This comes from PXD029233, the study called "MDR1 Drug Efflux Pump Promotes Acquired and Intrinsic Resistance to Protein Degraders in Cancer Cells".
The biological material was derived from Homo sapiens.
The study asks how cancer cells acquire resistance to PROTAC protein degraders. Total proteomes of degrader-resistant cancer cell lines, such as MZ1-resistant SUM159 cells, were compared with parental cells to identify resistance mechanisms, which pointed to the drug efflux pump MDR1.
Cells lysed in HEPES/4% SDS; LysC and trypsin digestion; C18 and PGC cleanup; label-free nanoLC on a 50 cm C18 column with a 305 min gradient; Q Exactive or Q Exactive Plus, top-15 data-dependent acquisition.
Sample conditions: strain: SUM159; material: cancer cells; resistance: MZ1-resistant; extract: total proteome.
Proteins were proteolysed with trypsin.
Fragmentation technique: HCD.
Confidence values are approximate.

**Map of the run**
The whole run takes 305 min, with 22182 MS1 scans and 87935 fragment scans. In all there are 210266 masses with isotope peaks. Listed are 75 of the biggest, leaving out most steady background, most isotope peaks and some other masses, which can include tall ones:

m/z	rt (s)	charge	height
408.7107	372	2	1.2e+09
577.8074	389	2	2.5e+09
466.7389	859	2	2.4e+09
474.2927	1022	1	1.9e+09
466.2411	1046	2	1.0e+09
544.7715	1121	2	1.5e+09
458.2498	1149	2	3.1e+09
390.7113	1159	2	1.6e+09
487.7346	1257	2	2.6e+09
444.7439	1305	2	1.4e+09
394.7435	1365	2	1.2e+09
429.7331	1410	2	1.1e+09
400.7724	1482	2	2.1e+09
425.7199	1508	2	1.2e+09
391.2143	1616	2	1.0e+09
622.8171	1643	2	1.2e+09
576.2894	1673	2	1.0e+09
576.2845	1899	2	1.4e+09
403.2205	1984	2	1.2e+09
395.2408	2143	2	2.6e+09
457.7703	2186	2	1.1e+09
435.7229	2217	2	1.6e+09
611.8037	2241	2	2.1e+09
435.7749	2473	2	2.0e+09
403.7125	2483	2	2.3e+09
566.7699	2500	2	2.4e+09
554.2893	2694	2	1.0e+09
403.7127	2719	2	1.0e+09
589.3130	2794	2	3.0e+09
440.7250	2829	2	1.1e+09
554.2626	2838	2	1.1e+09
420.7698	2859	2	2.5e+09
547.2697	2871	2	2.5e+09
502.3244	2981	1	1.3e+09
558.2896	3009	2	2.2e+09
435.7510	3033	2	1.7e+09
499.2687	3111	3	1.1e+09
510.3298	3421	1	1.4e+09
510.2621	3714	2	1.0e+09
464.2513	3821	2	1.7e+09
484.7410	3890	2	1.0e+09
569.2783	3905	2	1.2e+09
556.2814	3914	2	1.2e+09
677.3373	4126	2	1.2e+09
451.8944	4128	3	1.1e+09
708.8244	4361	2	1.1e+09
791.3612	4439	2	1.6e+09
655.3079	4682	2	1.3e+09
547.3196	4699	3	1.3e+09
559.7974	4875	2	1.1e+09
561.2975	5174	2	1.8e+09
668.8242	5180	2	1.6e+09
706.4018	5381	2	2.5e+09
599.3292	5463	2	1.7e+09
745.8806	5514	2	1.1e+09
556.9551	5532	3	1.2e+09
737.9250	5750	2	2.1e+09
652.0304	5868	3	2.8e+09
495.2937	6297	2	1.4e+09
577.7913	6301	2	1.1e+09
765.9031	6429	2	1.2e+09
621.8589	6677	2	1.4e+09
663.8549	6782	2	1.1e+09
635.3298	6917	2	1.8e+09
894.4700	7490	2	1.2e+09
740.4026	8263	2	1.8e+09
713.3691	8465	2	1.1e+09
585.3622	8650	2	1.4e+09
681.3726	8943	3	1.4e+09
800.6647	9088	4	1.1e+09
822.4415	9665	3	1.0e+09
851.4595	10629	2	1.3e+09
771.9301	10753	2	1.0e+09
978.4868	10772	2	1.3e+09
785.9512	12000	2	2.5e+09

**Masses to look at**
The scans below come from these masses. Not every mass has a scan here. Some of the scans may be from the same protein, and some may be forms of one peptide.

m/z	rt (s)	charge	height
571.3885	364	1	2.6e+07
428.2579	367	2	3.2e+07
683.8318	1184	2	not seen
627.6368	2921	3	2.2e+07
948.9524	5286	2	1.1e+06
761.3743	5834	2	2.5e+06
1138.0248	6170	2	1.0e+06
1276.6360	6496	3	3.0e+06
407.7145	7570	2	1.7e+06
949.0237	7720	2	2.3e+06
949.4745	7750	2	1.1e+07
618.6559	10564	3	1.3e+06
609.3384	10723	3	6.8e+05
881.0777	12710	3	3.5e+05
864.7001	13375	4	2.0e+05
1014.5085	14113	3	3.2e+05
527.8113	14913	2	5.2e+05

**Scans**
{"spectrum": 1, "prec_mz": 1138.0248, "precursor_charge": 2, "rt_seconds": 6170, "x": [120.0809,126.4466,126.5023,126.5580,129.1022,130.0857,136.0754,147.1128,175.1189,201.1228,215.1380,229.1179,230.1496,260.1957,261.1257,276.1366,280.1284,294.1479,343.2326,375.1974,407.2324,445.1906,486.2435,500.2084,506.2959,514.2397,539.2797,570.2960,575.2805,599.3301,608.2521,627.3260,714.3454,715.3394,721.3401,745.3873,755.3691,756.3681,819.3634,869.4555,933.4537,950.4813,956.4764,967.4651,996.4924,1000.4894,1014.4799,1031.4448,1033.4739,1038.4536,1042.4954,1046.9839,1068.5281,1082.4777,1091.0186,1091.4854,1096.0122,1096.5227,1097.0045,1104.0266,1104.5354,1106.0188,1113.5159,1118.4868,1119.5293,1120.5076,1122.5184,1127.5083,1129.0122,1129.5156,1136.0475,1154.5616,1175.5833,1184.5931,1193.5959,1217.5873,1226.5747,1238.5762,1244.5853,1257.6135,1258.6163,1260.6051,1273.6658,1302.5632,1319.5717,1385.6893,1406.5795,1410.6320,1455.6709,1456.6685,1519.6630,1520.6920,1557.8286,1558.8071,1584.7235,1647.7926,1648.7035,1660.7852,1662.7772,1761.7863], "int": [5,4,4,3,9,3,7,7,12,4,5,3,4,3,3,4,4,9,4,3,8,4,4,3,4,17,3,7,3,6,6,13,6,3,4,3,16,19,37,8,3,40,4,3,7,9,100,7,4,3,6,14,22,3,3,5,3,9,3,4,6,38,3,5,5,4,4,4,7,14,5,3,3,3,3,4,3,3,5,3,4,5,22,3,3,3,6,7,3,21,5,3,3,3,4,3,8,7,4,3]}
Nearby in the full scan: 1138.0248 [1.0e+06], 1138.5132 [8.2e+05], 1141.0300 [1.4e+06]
Peptide candidates:
#1 [Gln->pyro-Glu]-QAPPHIELSNSSPDPM[Oxidation]AEAER - 99%
Ion assignments: 175.1189: y1, 280.1284: b3, 375.1974: y3, 486.2435: a5, 514.2397: b5, 575.2805: y5, 599.3301: a6, 627.3260: b6, 755.3691: y7-CH4SO, 756.3681: b7, 819.3634: y7, 869.4555: b8, 956.4764: b9, 1031.4448: y9, 1038.4536: y19-NH3++, 1046.9839: y19++, 1106.0188: parent-CH4SO++, 1118.4868: y10, 1129.0122: parent-H2O++, 1129.5156: parent-NH3++, 1226.5747: b12-H2O, 1244.5853: b12, 1319.5717: y12, 1406.5795: y13, 1455.6709: y14-CH4SO, 1456.6685: b14, 1519.6630: y14, 1648.7035: y15, 1761.7863: y16

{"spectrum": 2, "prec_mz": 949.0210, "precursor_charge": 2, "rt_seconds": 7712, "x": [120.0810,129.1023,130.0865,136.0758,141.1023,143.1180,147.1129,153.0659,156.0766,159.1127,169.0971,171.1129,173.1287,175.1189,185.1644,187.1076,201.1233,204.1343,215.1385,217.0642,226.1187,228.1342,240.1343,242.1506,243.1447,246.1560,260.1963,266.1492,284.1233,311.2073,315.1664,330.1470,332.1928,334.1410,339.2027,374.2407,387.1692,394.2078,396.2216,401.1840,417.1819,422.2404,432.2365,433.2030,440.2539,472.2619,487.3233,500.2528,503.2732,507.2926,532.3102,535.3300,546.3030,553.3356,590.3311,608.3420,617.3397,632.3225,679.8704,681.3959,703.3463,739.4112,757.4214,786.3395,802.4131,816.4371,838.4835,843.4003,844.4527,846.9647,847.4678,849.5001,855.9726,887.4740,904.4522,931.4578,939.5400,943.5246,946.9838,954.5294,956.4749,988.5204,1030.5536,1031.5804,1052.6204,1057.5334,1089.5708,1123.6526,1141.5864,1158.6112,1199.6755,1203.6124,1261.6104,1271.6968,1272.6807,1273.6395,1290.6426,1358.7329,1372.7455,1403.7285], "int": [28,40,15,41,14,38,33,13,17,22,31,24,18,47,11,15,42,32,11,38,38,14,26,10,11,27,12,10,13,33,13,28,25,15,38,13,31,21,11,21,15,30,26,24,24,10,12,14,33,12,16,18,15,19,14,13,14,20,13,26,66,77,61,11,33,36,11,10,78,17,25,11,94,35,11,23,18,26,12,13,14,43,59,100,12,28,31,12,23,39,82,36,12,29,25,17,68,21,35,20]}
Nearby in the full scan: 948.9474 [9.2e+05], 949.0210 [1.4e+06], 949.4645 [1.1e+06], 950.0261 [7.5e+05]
Peptide candidates:
#1 SVPAGLTLQSVSPQSLQGK - 99%
Ion assignments: 129.1023: y1-H2O, 130.0865: y1-NH3, 147.1129: y1, 159.1127: a2, 169.0971: b2-H2O, 187.1076: b2, 204.1343: y2, 226.1187: PAG internal, 242.1506: AGL internal, 266.1492: b3-H2O, 315.1664: y3-NH3, 332.1928: y3, 339.2027: PAGL internal, 394.2078: b5-H2O, 440.2539: PAGLT internal, 472.2619: y9++, 507.2926: b6-H2O, 532.3102: y5, 553.3356: PAGLTL internal, 608.3420: b7-H2O, 739.4112: y7-H2O, 757.4214: y7, 844.4527: y8, 846.9647: y17-H2O++, 847.4678: y17-NH3++, 855.9726: y17++, 943.5246: y9, 954.5294: b10, 1030.5536: y10, 1141.5864: y11-NH3, 1158.6112: y11, 1271.6968: y12, 1372.7455: y13

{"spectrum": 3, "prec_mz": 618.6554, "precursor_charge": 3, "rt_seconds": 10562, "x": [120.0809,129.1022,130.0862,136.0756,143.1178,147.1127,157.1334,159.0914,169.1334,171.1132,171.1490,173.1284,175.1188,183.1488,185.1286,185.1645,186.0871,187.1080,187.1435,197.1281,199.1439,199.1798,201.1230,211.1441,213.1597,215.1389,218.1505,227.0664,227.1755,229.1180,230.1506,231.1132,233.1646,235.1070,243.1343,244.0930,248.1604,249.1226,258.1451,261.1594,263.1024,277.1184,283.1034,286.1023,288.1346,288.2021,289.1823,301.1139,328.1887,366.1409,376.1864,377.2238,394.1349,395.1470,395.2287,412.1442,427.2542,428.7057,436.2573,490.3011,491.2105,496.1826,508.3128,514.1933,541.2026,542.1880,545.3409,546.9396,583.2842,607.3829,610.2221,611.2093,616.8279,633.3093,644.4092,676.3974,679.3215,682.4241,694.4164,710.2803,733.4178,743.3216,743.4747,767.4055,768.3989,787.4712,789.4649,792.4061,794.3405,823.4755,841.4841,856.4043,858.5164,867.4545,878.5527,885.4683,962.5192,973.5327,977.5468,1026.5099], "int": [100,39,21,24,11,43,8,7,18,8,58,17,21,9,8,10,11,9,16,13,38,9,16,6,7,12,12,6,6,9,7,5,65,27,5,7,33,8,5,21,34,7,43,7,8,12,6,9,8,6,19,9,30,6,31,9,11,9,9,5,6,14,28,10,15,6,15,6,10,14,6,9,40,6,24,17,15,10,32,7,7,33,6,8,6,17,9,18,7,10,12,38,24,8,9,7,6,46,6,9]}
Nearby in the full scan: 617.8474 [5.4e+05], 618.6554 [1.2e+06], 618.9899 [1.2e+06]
Peptide candidates:
#1 VVLDVGSGTGILC[Carbamidomethyl]M[Oxidation]FAAK - 99%
Ion assignments: 120.0809: F immonium, 129.1022: y1-H2O, 130.0862: y1-NH3, 147.1127: y1, 171.1490: a2, 199.1439: b2, 201.1230: y2-NH3, 218.1505: y2, 328.1887: VLD internal, 427.2542: b4, 428.7057: y7++, 436.2573: y4, 508.3128: b5-H2O, 583.2842: y5, 679.3215: y6-CH4SO, 743.3216: y6, 792.4061: y7-CH4SO, 856.4043: y7, 867.4545: b10-H2O, 885.4683: b10, 1026.5099: y9
Likely co-fragmented peptide: FIDDVVSAVLR, charge 2, m/z 617.35; its peaks: 175.1188: y1, 261.1594: b2, 288.2021: y2, 376.1864: b3, 491.2105: b4, 545.3409: y5, 644.4092: y6, 743.4747: y7, 973.5327: y9

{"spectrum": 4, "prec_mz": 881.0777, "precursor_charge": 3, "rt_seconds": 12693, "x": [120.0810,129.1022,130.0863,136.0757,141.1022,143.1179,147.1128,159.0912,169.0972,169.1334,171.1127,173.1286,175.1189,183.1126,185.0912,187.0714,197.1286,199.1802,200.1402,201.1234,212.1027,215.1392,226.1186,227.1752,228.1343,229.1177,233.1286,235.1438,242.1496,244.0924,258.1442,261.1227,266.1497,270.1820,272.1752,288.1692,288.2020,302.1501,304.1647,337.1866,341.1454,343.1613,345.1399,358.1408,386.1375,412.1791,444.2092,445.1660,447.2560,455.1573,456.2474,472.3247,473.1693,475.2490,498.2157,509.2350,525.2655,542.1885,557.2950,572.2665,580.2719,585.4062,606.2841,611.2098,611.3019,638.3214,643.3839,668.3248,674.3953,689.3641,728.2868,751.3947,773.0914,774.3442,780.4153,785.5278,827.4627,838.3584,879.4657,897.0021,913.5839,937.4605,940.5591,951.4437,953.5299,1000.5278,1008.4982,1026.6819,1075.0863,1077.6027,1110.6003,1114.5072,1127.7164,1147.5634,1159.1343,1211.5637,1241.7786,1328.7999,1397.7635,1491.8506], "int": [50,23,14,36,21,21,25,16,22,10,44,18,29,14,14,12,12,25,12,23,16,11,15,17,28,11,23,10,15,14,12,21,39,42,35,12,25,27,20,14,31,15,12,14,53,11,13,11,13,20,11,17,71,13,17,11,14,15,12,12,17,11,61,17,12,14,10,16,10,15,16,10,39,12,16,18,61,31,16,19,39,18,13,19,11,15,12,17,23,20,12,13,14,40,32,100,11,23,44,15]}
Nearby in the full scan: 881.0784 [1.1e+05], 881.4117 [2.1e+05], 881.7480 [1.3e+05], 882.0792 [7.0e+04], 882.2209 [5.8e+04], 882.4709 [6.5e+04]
Peptide candidates:
#1 C[Pyro-carbamidomethyl]ELSSSVQTDINLPYLTM[Oxidation]DSSGPK - 40%
Ion assignments: 129.1022: y1-H2O, 130.0863: y1-NH3, 136.0757: Y immonium, 147.1128: y1, 343.1613: DIN internal, 345.1399: QTD internal, 358.1408: a3, 386.1375: b3, 444.2092: VQTD internal, 455.1573: b4-H2O, 456.2474: DINL internal, 473.1693: b4, 475.2490: y5, 542.1885: b5-H2O, 572.2665: y6-H2O, 606.2841: y11++, 728.2868: b7-H2O, 838.3584: y8, 951.4437: y9, 1114.5072: y10, 1147.5634: y11-CH4SO, 1211.5637: y11

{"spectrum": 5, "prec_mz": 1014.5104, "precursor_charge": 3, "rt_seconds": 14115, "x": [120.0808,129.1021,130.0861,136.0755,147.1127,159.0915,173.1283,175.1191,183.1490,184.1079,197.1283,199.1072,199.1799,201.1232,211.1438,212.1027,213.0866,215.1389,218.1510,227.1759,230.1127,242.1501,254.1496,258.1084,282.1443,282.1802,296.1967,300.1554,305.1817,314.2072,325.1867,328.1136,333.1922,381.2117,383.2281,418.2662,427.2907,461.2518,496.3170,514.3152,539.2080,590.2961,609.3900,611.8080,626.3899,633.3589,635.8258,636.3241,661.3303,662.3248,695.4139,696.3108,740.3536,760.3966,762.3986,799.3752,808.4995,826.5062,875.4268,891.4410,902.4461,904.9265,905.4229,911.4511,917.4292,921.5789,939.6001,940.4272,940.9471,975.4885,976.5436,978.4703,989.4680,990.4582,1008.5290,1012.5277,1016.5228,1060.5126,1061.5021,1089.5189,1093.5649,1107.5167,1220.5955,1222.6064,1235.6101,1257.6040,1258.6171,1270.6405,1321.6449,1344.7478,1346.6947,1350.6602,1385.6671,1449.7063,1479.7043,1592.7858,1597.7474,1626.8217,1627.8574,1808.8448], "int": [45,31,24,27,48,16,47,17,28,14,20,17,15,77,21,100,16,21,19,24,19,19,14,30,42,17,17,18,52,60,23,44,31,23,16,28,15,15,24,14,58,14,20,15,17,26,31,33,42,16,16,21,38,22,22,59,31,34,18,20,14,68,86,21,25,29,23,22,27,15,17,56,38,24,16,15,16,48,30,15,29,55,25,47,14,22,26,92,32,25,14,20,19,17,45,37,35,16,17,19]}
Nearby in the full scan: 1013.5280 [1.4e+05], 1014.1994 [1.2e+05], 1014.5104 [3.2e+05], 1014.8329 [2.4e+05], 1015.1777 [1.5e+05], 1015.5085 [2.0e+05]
Peptide candidates:
#1 [Gln->pyro-Glu]-QLEDNIQRLEQEIQTLESEESQISAK - 90%
Ion assignments: 129.1021: y1-H2O, 130.0861: y1-NH3, 147.1127: y1, 197.1283: a2, 201.1232: y2-NH3, 218.1510: y2, 305.1817: y3, 418.2662: y4, 611.8080: b10++, 633.3589: y6, 661.3303: y12++, 696.3108: b6, 740.3536: b12++, 762.3986: y7, 891.4410: y8, 902.4461: b15-H2O++, 911.4511: b15++, 978.4703: y9, 1093.5649: b9, 1107.5167: y10, 1220.5955: y11, 1222.6064: b10, 1321.6449: y12, 1350.6602: b11, 1449.7063: y13, 1479.7043: b12, 1592.7858: b13

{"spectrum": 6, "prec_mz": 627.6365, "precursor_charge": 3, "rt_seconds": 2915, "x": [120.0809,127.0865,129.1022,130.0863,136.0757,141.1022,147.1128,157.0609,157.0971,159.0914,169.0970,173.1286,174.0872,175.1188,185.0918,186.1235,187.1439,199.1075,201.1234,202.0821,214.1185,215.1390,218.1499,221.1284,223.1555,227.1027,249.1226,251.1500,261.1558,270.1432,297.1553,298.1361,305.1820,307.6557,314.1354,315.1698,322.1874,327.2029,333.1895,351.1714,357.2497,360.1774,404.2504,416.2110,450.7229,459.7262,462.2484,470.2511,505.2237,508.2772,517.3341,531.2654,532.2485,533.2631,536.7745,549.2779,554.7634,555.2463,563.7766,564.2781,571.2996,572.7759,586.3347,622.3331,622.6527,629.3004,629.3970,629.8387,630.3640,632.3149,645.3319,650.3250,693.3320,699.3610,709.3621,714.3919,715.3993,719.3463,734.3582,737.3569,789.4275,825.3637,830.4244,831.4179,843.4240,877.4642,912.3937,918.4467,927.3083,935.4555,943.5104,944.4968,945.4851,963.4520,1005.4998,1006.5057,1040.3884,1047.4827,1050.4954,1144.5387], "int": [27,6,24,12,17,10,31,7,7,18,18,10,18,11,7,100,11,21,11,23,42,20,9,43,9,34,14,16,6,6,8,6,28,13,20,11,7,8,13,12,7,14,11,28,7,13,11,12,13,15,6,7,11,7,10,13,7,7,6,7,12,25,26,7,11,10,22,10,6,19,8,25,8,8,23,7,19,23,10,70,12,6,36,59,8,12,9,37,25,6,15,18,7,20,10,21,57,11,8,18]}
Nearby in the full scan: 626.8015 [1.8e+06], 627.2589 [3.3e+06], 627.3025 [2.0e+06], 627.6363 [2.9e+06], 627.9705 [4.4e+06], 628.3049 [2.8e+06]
Peptide candidates:
#1 RTGFSTSPESPYTHWK - 99%
Ion assignments: 120.0809: F immonium, 129.1022: y1-H2O, 130.0863: y1-NH3, 136.0757: Y immonium, 147.1128: y1, 159.0914: W immonium, 314.1354: SPE internal, 333.1895: y2, 360.1774: b7-H2O++, 416.2110: y6++, 450.7229: y7-H2O++, 459.7262: y7++, 462.2484: b4, 470.2511: y3, 531.2654: b5-H2O, 532.2485: b5-NH3, 549.2779: b5, 571.2996: y4, 572.7759: y9++, 622.3331: a6, 632.3149: b6-H2O, 650.3250: b6, 709.3621: a7, 719.3463: b7-H2O, 734.3582: y5, 737.3569: b7, 831.4179: y6, 918.4467: y7, 935.4555: a9, 963.4520: b9, 1047.4827: y8, 1050.4954: b10, 1144.5387: y9

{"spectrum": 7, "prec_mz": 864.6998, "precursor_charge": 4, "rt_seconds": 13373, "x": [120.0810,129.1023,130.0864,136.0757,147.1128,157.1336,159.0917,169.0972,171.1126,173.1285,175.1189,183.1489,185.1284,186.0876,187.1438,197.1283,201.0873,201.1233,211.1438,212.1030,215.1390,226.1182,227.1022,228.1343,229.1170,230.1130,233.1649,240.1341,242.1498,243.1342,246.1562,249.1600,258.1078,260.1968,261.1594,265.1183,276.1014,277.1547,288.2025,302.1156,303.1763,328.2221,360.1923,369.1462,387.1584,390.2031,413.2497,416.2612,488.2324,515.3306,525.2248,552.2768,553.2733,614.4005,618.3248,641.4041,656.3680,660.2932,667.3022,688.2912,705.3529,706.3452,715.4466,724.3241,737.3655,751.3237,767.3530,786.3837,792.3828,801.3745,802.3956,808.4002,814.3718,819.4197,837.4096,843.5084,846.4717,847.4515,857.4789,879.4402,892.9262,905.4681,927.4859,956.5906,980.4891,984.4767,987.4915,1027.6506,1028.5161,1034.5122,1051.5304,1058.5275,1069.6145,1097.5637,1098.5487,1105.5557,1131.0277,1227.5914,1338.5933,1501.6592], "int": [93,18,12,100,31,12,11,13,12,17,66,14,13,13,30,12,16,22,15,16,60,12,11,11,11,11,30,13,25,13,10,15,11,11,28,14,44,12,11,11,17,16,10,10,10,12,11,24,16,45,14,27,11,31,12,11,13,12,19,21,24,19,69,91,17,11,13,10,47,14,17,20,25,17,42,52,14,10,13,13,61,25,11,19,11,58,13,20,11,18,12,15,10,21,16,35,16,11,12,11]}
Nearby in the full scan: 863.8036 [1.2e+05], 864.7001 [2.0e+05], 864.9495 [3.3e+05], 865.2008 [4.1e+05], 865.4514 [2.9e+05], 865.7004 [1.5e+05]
Peptide candidates:
#1 YTLEQALLSASQEIEM[Oxidation]HADNPAAIQTVVLQR - 90%
Ion assignments: 136.0757: Y immonium, 175.1189: y1, 240.1341: PAA internal, 265.1183: b2, 303.1763: y2, 360.1923: b3-H2O, 413.2497: y7-H2O++, 416.2612: y3, 515.3306: y4, 614.4005: y5, 706.3452: b6, 715.4466: y6, 802.3956: b7-NH3, 819.4197: b7, 843.5084: y7, 956.5906: y8, 1131.0277: b20++

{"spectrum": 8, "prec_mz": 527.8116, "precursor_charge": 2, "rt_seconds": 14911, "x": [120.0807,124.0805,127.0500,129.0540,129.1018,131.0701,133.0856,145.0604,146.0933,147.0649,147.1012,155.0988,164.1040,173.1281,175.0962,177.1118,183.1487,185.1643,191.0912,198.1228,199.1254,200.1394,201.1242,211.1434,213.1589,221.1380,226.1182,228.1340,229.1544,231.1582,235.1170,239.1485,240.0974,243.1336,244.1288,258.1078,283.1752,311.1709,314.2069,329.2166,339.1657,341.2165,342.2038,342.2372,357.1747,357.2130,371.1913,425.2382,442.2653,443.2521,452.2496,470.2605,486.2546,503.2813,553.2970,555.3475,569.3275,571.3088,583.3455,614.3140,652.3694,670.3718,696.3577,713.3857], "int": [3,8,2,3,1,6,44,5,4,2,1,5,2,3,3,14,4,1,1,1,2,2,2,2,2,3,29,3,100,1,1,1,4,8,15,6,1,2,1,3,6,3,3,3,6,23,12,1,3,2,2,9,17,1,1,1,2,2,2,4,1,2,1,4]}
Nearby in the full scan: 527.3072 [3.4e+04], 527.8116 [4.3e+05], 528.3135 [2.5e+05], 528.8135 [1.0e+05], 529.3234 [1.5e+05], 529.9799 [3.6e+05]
Peptide candidates:
#1 [Carbamyl]-TVLEQVLPI - 90%
Ion assignments: 145.0604: b1, 185.1643: VL-CO internal, 200.1394: QV-CO internal, 211.1434: y2-H2O, 213.1589: VL internal, 226.1182: b2-H2O, 228.1340: QV internal, 229.1544: y2, 240.0974: EQ-H2O internal, 243.1336: LE internal, 244.1288: b2, 258.1078: EQ internal, 329.2166: a3, 339.1657: EQV-H2O internal, 341.2165: QVL internal, 342.2038: VLE internal, 342.2372: y3, 357.1747: EQV internal, 357.2130: b3, 371.1913: LEQ internal, 470.2605: VLEQ internal, 486.2546: b4, 614.3140: b5, 696.3577: b6-NH3, 713.3857: b6

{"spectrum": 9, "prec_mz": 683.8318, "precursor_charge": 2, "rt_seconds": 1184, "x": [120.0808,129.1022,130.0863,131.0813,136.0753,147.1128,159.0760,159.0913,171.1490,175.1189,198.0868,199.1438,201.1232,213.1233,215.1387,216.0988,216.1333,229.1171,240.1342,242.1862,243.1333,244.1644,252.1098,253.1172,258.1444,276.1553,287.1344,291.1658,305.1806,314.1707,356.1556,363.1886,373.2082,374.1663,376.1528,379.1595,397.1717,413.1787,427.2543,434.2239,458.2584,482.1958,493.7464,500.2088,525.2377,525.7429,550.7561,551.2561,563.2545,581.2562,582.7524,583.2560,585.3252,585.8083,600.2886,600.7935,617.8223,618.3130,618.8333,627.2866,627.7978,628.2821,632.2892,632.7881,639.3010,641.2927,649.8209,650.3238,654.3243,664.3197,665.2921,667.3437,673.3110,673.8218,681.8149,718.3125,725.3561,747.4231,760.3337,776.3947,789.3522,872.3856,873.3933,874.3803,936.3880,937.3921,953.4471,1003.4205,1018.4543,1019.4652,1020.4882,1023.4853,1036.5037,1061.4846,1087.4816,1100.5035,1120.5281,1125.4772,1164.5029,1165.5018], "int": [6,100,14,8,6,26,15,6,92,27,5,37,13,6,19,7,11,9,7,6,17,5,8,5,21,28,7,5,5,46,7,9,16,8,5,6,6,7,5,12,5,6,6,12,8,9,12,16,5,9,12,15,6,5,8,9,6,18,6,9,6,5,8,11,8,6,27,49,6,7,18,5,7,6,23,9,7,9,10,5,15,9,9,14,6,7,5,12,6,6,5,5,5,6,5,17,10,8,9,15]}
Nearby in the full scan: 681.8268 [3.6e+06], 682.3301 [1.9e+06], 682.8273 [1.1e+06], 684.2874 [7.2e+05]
Peptide candidates:
#1 IKEEM[Oxidation]EAFPEK - 90%
Ion assignments: 120.0808: F immonium, 129.1022: y1-H2O, 130.0863: y1-NH3, 147.1128: y1, 242.1862: b2, 258.1444: y2-H2O, 276.1553: y2, 373.2082: y3, 627.2866: y10++, 1061.4846: y9-CH4SO, 1125.4772: y9

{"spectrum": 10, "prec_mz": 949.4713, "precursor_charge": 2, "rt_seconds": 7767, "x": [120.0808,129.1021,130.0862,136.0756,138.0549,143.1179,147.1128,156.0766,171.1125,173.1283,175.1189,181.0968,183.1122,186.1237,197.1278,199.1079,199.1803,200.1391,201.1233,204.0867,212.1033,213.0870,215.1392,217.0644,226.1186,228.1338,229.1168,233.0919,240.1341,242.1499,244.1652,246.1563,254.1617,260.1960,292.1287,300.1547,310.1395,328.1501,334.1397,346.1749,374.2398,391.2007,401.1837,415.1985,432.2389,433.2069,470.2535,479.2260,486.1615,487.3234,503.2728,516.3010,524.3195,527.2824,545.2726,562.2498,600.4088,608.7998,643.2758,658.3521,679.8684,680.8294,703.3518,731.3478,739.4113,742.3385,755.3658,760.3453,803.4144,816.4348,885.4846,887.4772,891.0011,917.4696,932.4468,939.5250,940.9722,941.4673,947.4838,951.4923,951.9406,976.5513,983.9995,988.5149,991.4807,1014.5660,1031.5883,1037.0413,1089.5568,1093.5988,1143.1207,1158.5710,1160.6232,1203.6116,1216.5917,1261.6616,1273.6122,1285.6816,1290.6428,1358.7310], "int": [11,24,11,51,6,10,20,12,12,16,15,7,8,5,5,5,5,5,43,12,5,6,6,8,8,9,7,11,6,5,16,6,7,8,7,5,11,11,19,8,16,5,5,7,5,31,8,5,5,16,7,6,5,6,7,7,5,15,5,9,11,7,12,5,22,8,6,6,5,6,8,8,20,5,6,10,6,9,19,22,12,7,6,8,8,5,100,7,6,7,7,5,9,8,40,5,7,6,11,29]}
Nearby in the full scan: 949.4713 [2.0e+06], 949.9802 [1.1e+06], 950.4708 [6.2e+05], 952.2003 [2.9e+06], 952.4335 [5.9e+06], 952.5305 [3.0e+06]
Peptide candidates: unknown

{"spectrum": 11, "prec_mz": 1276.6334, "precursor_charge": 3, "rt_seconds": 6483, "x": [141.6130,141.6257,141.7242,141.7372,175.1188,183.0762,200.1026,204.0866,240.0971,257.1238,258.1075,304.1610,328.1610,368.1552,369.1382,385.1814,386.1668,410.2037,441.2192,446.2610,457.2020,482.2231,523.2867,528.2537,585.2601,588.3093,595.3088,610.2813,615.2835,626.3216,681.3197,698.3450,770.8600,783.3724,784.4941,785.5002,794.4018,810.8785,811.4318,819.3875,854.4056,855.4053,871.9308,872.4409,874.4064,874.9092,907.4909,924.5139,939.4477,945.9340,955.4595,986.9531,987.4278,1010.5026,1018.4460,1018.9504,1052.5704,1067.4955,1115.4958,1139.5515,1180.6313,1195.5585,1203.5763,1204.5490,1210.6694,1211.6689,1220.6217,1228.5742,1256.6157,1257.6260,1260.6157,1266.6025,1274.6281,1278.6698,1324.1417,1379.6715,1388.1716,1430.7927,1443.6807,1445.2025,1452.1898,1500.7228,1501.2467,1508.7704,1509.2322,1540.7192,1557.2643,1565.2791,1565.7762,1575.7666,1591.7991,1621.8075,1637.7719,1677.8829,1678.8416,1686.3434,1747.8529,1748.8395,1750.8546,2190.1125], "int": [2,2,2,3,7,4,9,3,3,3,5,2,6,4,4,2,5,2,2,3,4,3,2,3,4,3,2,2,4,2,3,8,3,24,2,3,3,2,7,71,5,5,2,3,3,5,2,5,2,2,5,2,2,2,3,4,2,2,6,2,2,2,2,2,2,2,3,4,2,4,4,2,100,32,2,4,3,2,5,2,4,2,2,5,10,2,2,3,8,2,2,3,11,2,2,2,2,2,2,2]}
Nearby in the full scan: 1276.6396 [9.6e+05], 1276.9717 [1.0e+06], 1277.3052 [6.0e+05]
Peptide candidates: unknown

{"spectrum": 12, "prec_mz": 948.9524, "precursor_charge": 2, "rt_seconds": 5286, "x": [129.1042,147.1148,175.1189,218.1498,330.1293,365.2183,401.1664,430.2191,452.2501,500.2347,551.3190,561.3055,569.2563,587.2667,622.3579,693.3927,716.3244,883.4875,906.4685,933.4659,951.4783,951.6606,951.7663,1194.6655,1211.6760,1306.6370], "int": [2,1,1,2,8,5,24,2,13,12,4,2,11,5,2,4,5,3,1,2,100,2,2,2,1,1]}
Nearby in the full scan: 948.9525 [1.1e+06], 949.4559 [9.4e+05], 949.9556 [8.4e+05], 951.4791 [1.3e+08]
Peptide candidates: not identified

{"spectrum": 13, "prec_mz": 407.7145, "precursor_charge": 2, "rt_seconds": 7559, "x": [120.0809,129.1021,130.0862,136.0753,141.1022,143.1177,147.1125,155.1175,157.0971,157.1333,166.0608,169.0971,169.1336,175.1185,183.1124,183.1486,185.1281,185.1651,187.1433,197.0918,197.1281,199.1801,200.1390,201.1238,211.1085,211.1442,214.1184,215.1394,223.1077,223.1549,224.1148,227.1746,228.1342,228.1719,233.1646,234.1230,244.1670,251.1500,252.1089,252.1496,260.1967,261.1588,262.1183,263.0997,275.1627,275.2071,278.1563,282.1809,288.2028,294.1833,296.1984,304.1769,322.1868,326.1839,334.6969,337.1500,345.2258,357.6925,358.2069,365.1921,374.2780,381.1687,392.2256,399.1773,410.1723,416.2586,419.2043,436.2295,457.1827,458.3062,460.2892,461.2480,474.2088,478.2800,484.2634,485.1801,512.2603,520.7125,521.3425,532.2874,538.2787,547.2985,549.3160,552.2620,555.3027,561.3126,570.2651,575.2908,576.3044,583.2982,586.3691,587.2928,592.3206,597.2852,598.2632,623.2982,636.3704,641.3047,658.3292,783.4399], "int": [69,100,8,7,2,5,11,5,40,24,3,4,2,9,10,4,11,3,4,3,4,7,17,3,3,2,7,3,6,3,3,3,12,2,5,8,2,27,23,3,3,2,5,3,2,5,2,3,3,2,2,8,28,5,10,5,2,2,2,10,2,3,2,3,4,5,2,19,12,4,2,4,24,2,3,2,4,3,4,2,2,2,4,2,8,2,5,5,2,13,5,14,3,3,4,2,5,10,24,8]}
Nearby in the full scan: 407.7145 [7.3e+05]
Peptide candidates:
#1 [Carbamyl]-LALHNFG - 85%
Ion assignments: 120.0809: F immonium, 129.1021: a1, 157.0971: b1, 157.1333: AL-CO internal, 185.1281: AL internal, 200.1390: a2, 223.1077: y2, 223.1549: LH-CO internal, 224.1148: HN-CO internal, 228.1342: b2, 234.1230: NF-CO internal, 251.1500: LH internal, 252.1089: HN internal, 262.1183: NF internal, 322.1868: ALH internal, 337.1500: y3, 365.1921: LHN internal, 399.1773: HNF internal, 436.2295: ALHN internal, 457.1827: y4-NH3, 474.2088: y4, 478.2800: b4, 512.2603: LHNF internal, 570.2651: y5-NH3, 575.2908: b5-NH3, 587.2928: y5, 592.3206: b5, 641.3047: y6-NH3, 658.3292: y6

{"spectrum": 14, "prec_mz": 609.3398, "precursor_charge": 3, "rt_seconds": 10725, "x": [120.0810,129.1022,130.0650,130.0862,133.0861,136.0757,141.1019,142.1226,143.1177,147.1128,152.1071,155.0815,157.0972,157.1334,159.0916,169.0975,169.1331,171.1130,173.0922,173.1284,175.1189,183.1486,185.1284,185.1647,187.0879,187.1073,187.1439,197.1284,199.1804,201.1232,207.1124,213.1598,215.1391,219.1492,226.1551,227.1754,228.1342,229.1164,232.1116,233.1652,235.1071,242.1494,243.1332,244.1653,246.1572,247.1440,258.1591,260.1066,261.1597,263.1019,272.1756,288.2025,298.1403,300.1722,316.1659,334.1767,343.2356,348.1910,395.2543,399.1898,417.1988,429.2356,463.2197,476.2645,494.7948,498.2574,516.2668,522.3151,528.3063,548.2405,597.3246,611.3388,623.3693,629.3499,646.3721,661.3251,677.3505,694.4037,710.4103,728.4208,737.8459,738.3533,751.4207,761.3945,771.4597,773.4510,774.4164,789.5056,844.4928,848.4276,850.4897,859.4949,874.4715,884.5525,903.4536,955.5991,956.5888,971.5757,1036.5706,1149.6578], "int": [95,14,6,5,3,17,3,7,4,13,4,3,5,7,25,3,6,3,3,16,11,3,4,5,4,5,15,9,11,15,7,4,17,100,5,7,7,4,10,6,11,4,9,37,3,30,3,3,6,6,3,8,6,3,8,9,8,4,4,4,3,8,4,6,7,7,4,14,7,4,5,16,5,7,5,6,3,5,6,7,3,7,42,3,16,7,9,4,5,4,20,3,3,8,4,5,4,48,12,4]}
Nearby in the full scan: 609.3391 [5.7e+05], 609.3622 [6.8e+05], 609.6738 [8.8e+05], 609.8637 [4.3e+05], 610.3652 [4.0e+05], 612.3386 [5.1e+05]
Peptide candidates:
#1 LTDSLFLWVGATPHLR - 99%
Ion assignments: 120.0810: F immonium, 159.0916: W immonium, 175.1189: y1, 187.1439: a2, 197.1284: b2-H2O, 215.1391: b2, 228.1342: VGA internal, 288.2025: y2, 348.1910: SLF internal, 399.1898: b4-H2O, 417.1988: b4, 463.2197: DSLF internal, 522.3151: y4, 677.3505: b6, 694.4037: y6, 751.4207: y7, 850.4897: y8, 1036.5706: y9, 1149.6578: y10
Likely co-fragmented peptide: FVSISDLLVPK, charge 2, m/z 609.36; its peaks: 147.1128: y1, 244.1653: y2, 247.1440: b2, 334.1767: b3, 343.2356: y3, 771.4597: y7, 971.5757: y9

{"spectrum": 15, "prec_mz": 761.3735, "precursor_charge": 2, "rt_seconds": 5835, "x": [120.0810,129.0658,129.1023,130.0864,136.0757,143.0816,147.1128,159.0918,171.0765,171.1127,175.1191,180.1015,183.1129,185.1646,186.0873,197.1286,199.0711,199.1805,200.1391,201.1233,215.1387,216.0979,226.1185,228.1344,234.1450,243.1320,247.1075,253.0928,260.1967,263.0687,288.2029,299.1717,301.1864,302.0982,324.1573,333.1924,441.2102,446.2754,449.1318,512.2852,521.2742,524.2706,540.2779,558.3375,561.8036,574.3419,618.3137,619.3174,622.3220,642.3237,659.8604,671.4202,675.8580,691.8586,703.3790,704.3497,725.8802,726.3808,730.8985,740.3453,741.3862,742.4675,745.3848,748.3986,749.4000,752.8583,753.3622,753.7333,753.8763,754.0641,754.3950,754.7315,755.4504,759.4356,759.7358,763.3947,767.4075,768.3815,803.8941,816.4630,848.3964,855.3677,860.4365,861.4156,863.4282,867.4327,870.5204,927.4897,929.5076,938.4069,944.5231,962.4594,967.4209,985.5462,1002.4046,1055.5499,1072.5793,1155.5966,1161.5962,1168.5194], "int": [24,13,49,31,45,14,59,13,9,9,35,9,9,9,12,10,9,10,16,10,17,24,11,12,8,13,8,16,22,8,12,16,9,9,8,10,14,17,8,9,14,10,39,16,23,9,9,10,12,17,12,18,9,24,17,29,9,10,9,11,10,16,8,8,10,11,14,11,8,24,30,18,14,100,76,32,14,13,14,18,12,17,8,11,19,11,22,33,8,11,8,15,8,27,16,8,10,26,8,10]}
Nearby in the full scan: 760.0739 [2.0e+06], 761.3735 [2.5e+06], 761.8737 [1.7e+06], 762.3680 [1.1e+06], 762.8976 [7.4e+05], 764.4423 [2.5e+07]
Peptide candidates:
#1 TNSM[Oxidation]QQLEQWIK - 99%
Ion assignments: 129.1023: y1-H2O, 130.0864: y1-NH3, 147.1128: y1, 159.0918: W immonium, 199.0711: b2-NH3, 216.0979: b2, 260.1967: y2, 446.2754: y3, 574.3419: y4, 703.3790: y5, 752.8583: parent-NH3++, 753.3622: parent-NH3++ isotope, 816.4630: y6, 927.4897: y7-NH3, 944.5231: y7, 1055.5499: y8-NH3, 1072.5793: y8

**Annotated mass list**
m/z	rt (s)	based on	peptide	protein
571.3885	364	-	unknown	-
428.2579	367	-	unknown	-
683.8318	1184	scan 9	IKEEM[Oxidation]EAFPEK	PSMG4
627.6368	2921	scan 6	RTGFSTSPESPYTHWK	PRMT1
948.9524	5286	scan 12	unknown	-
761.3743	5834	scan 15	TNSM[Oxidation]QQLEQWIK	PLEKHA5
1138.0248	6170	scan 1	[Gln->pyro-Glu]-QAPPHIELSNSSPDPM[Oxidation]AEAER	PALM2AKAP2
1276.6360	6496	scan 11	unknown	-
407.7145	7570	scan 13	[Carbamyl]-LALHNFG	NUTF2
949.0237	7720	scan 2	SVPAGLTLQSVSPQSLQGK	PLEKHA5
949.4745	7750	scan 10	unknown	-
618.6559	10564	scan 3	VVLDVGSGTGILC[Carbamidomethyl]M[Oxidation]FAAK	PRMT1
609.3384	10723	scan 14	LTDSLFLWVGATPHLR	PSMG4
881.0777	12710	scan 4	C[Pyro-carbamidomethyl]ELSSSVQTDINLPYLTM[Oxidation]DSSGPK (only a guess)	HSPA9, if the peptide is right
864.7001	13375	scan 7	YTLEQALLSASQEIEM[Oxidation]HADNPAAIQTVVLQR	PLEKHA5
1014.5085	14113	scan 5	[Gln->pyro-Glu]-QLEDNIQRLEQEIQTLESEESQISAK	PALM2AKAP2
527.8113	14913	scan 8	[Carbamyl]-TVLEQVLPI	DNAJB1

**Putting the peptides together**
- Scans 1 and 5: 2 peptides of PALM2-AKAP2 fusion protein (PALM2AKAP2, Q9Y2D5). These scans cover residues 79-104 and 341-361 of its 1103 residues.
- Scans 2, 7 and 15: 3 peptides of Pleckstrin homology domain-containing family A member 5 (PLEKHA5, Q9HAU0). These scans cover residues 408-419, 596-614 and 664-694 of its 1116 residues.
- Scans 3 and 6: 2 peptides of Protein arginine N-methyltransferase 1 (PRMT1, Q99873). These scans cover residues 91-108 and 298-313 of its 371 residues.
- Scans 9 and 14: 2 peptides of Proteasome assembly chaperone 4 (PSMG4, Q5JS54). These scans cover residues 33-48 and 112-122 of its 123 residues.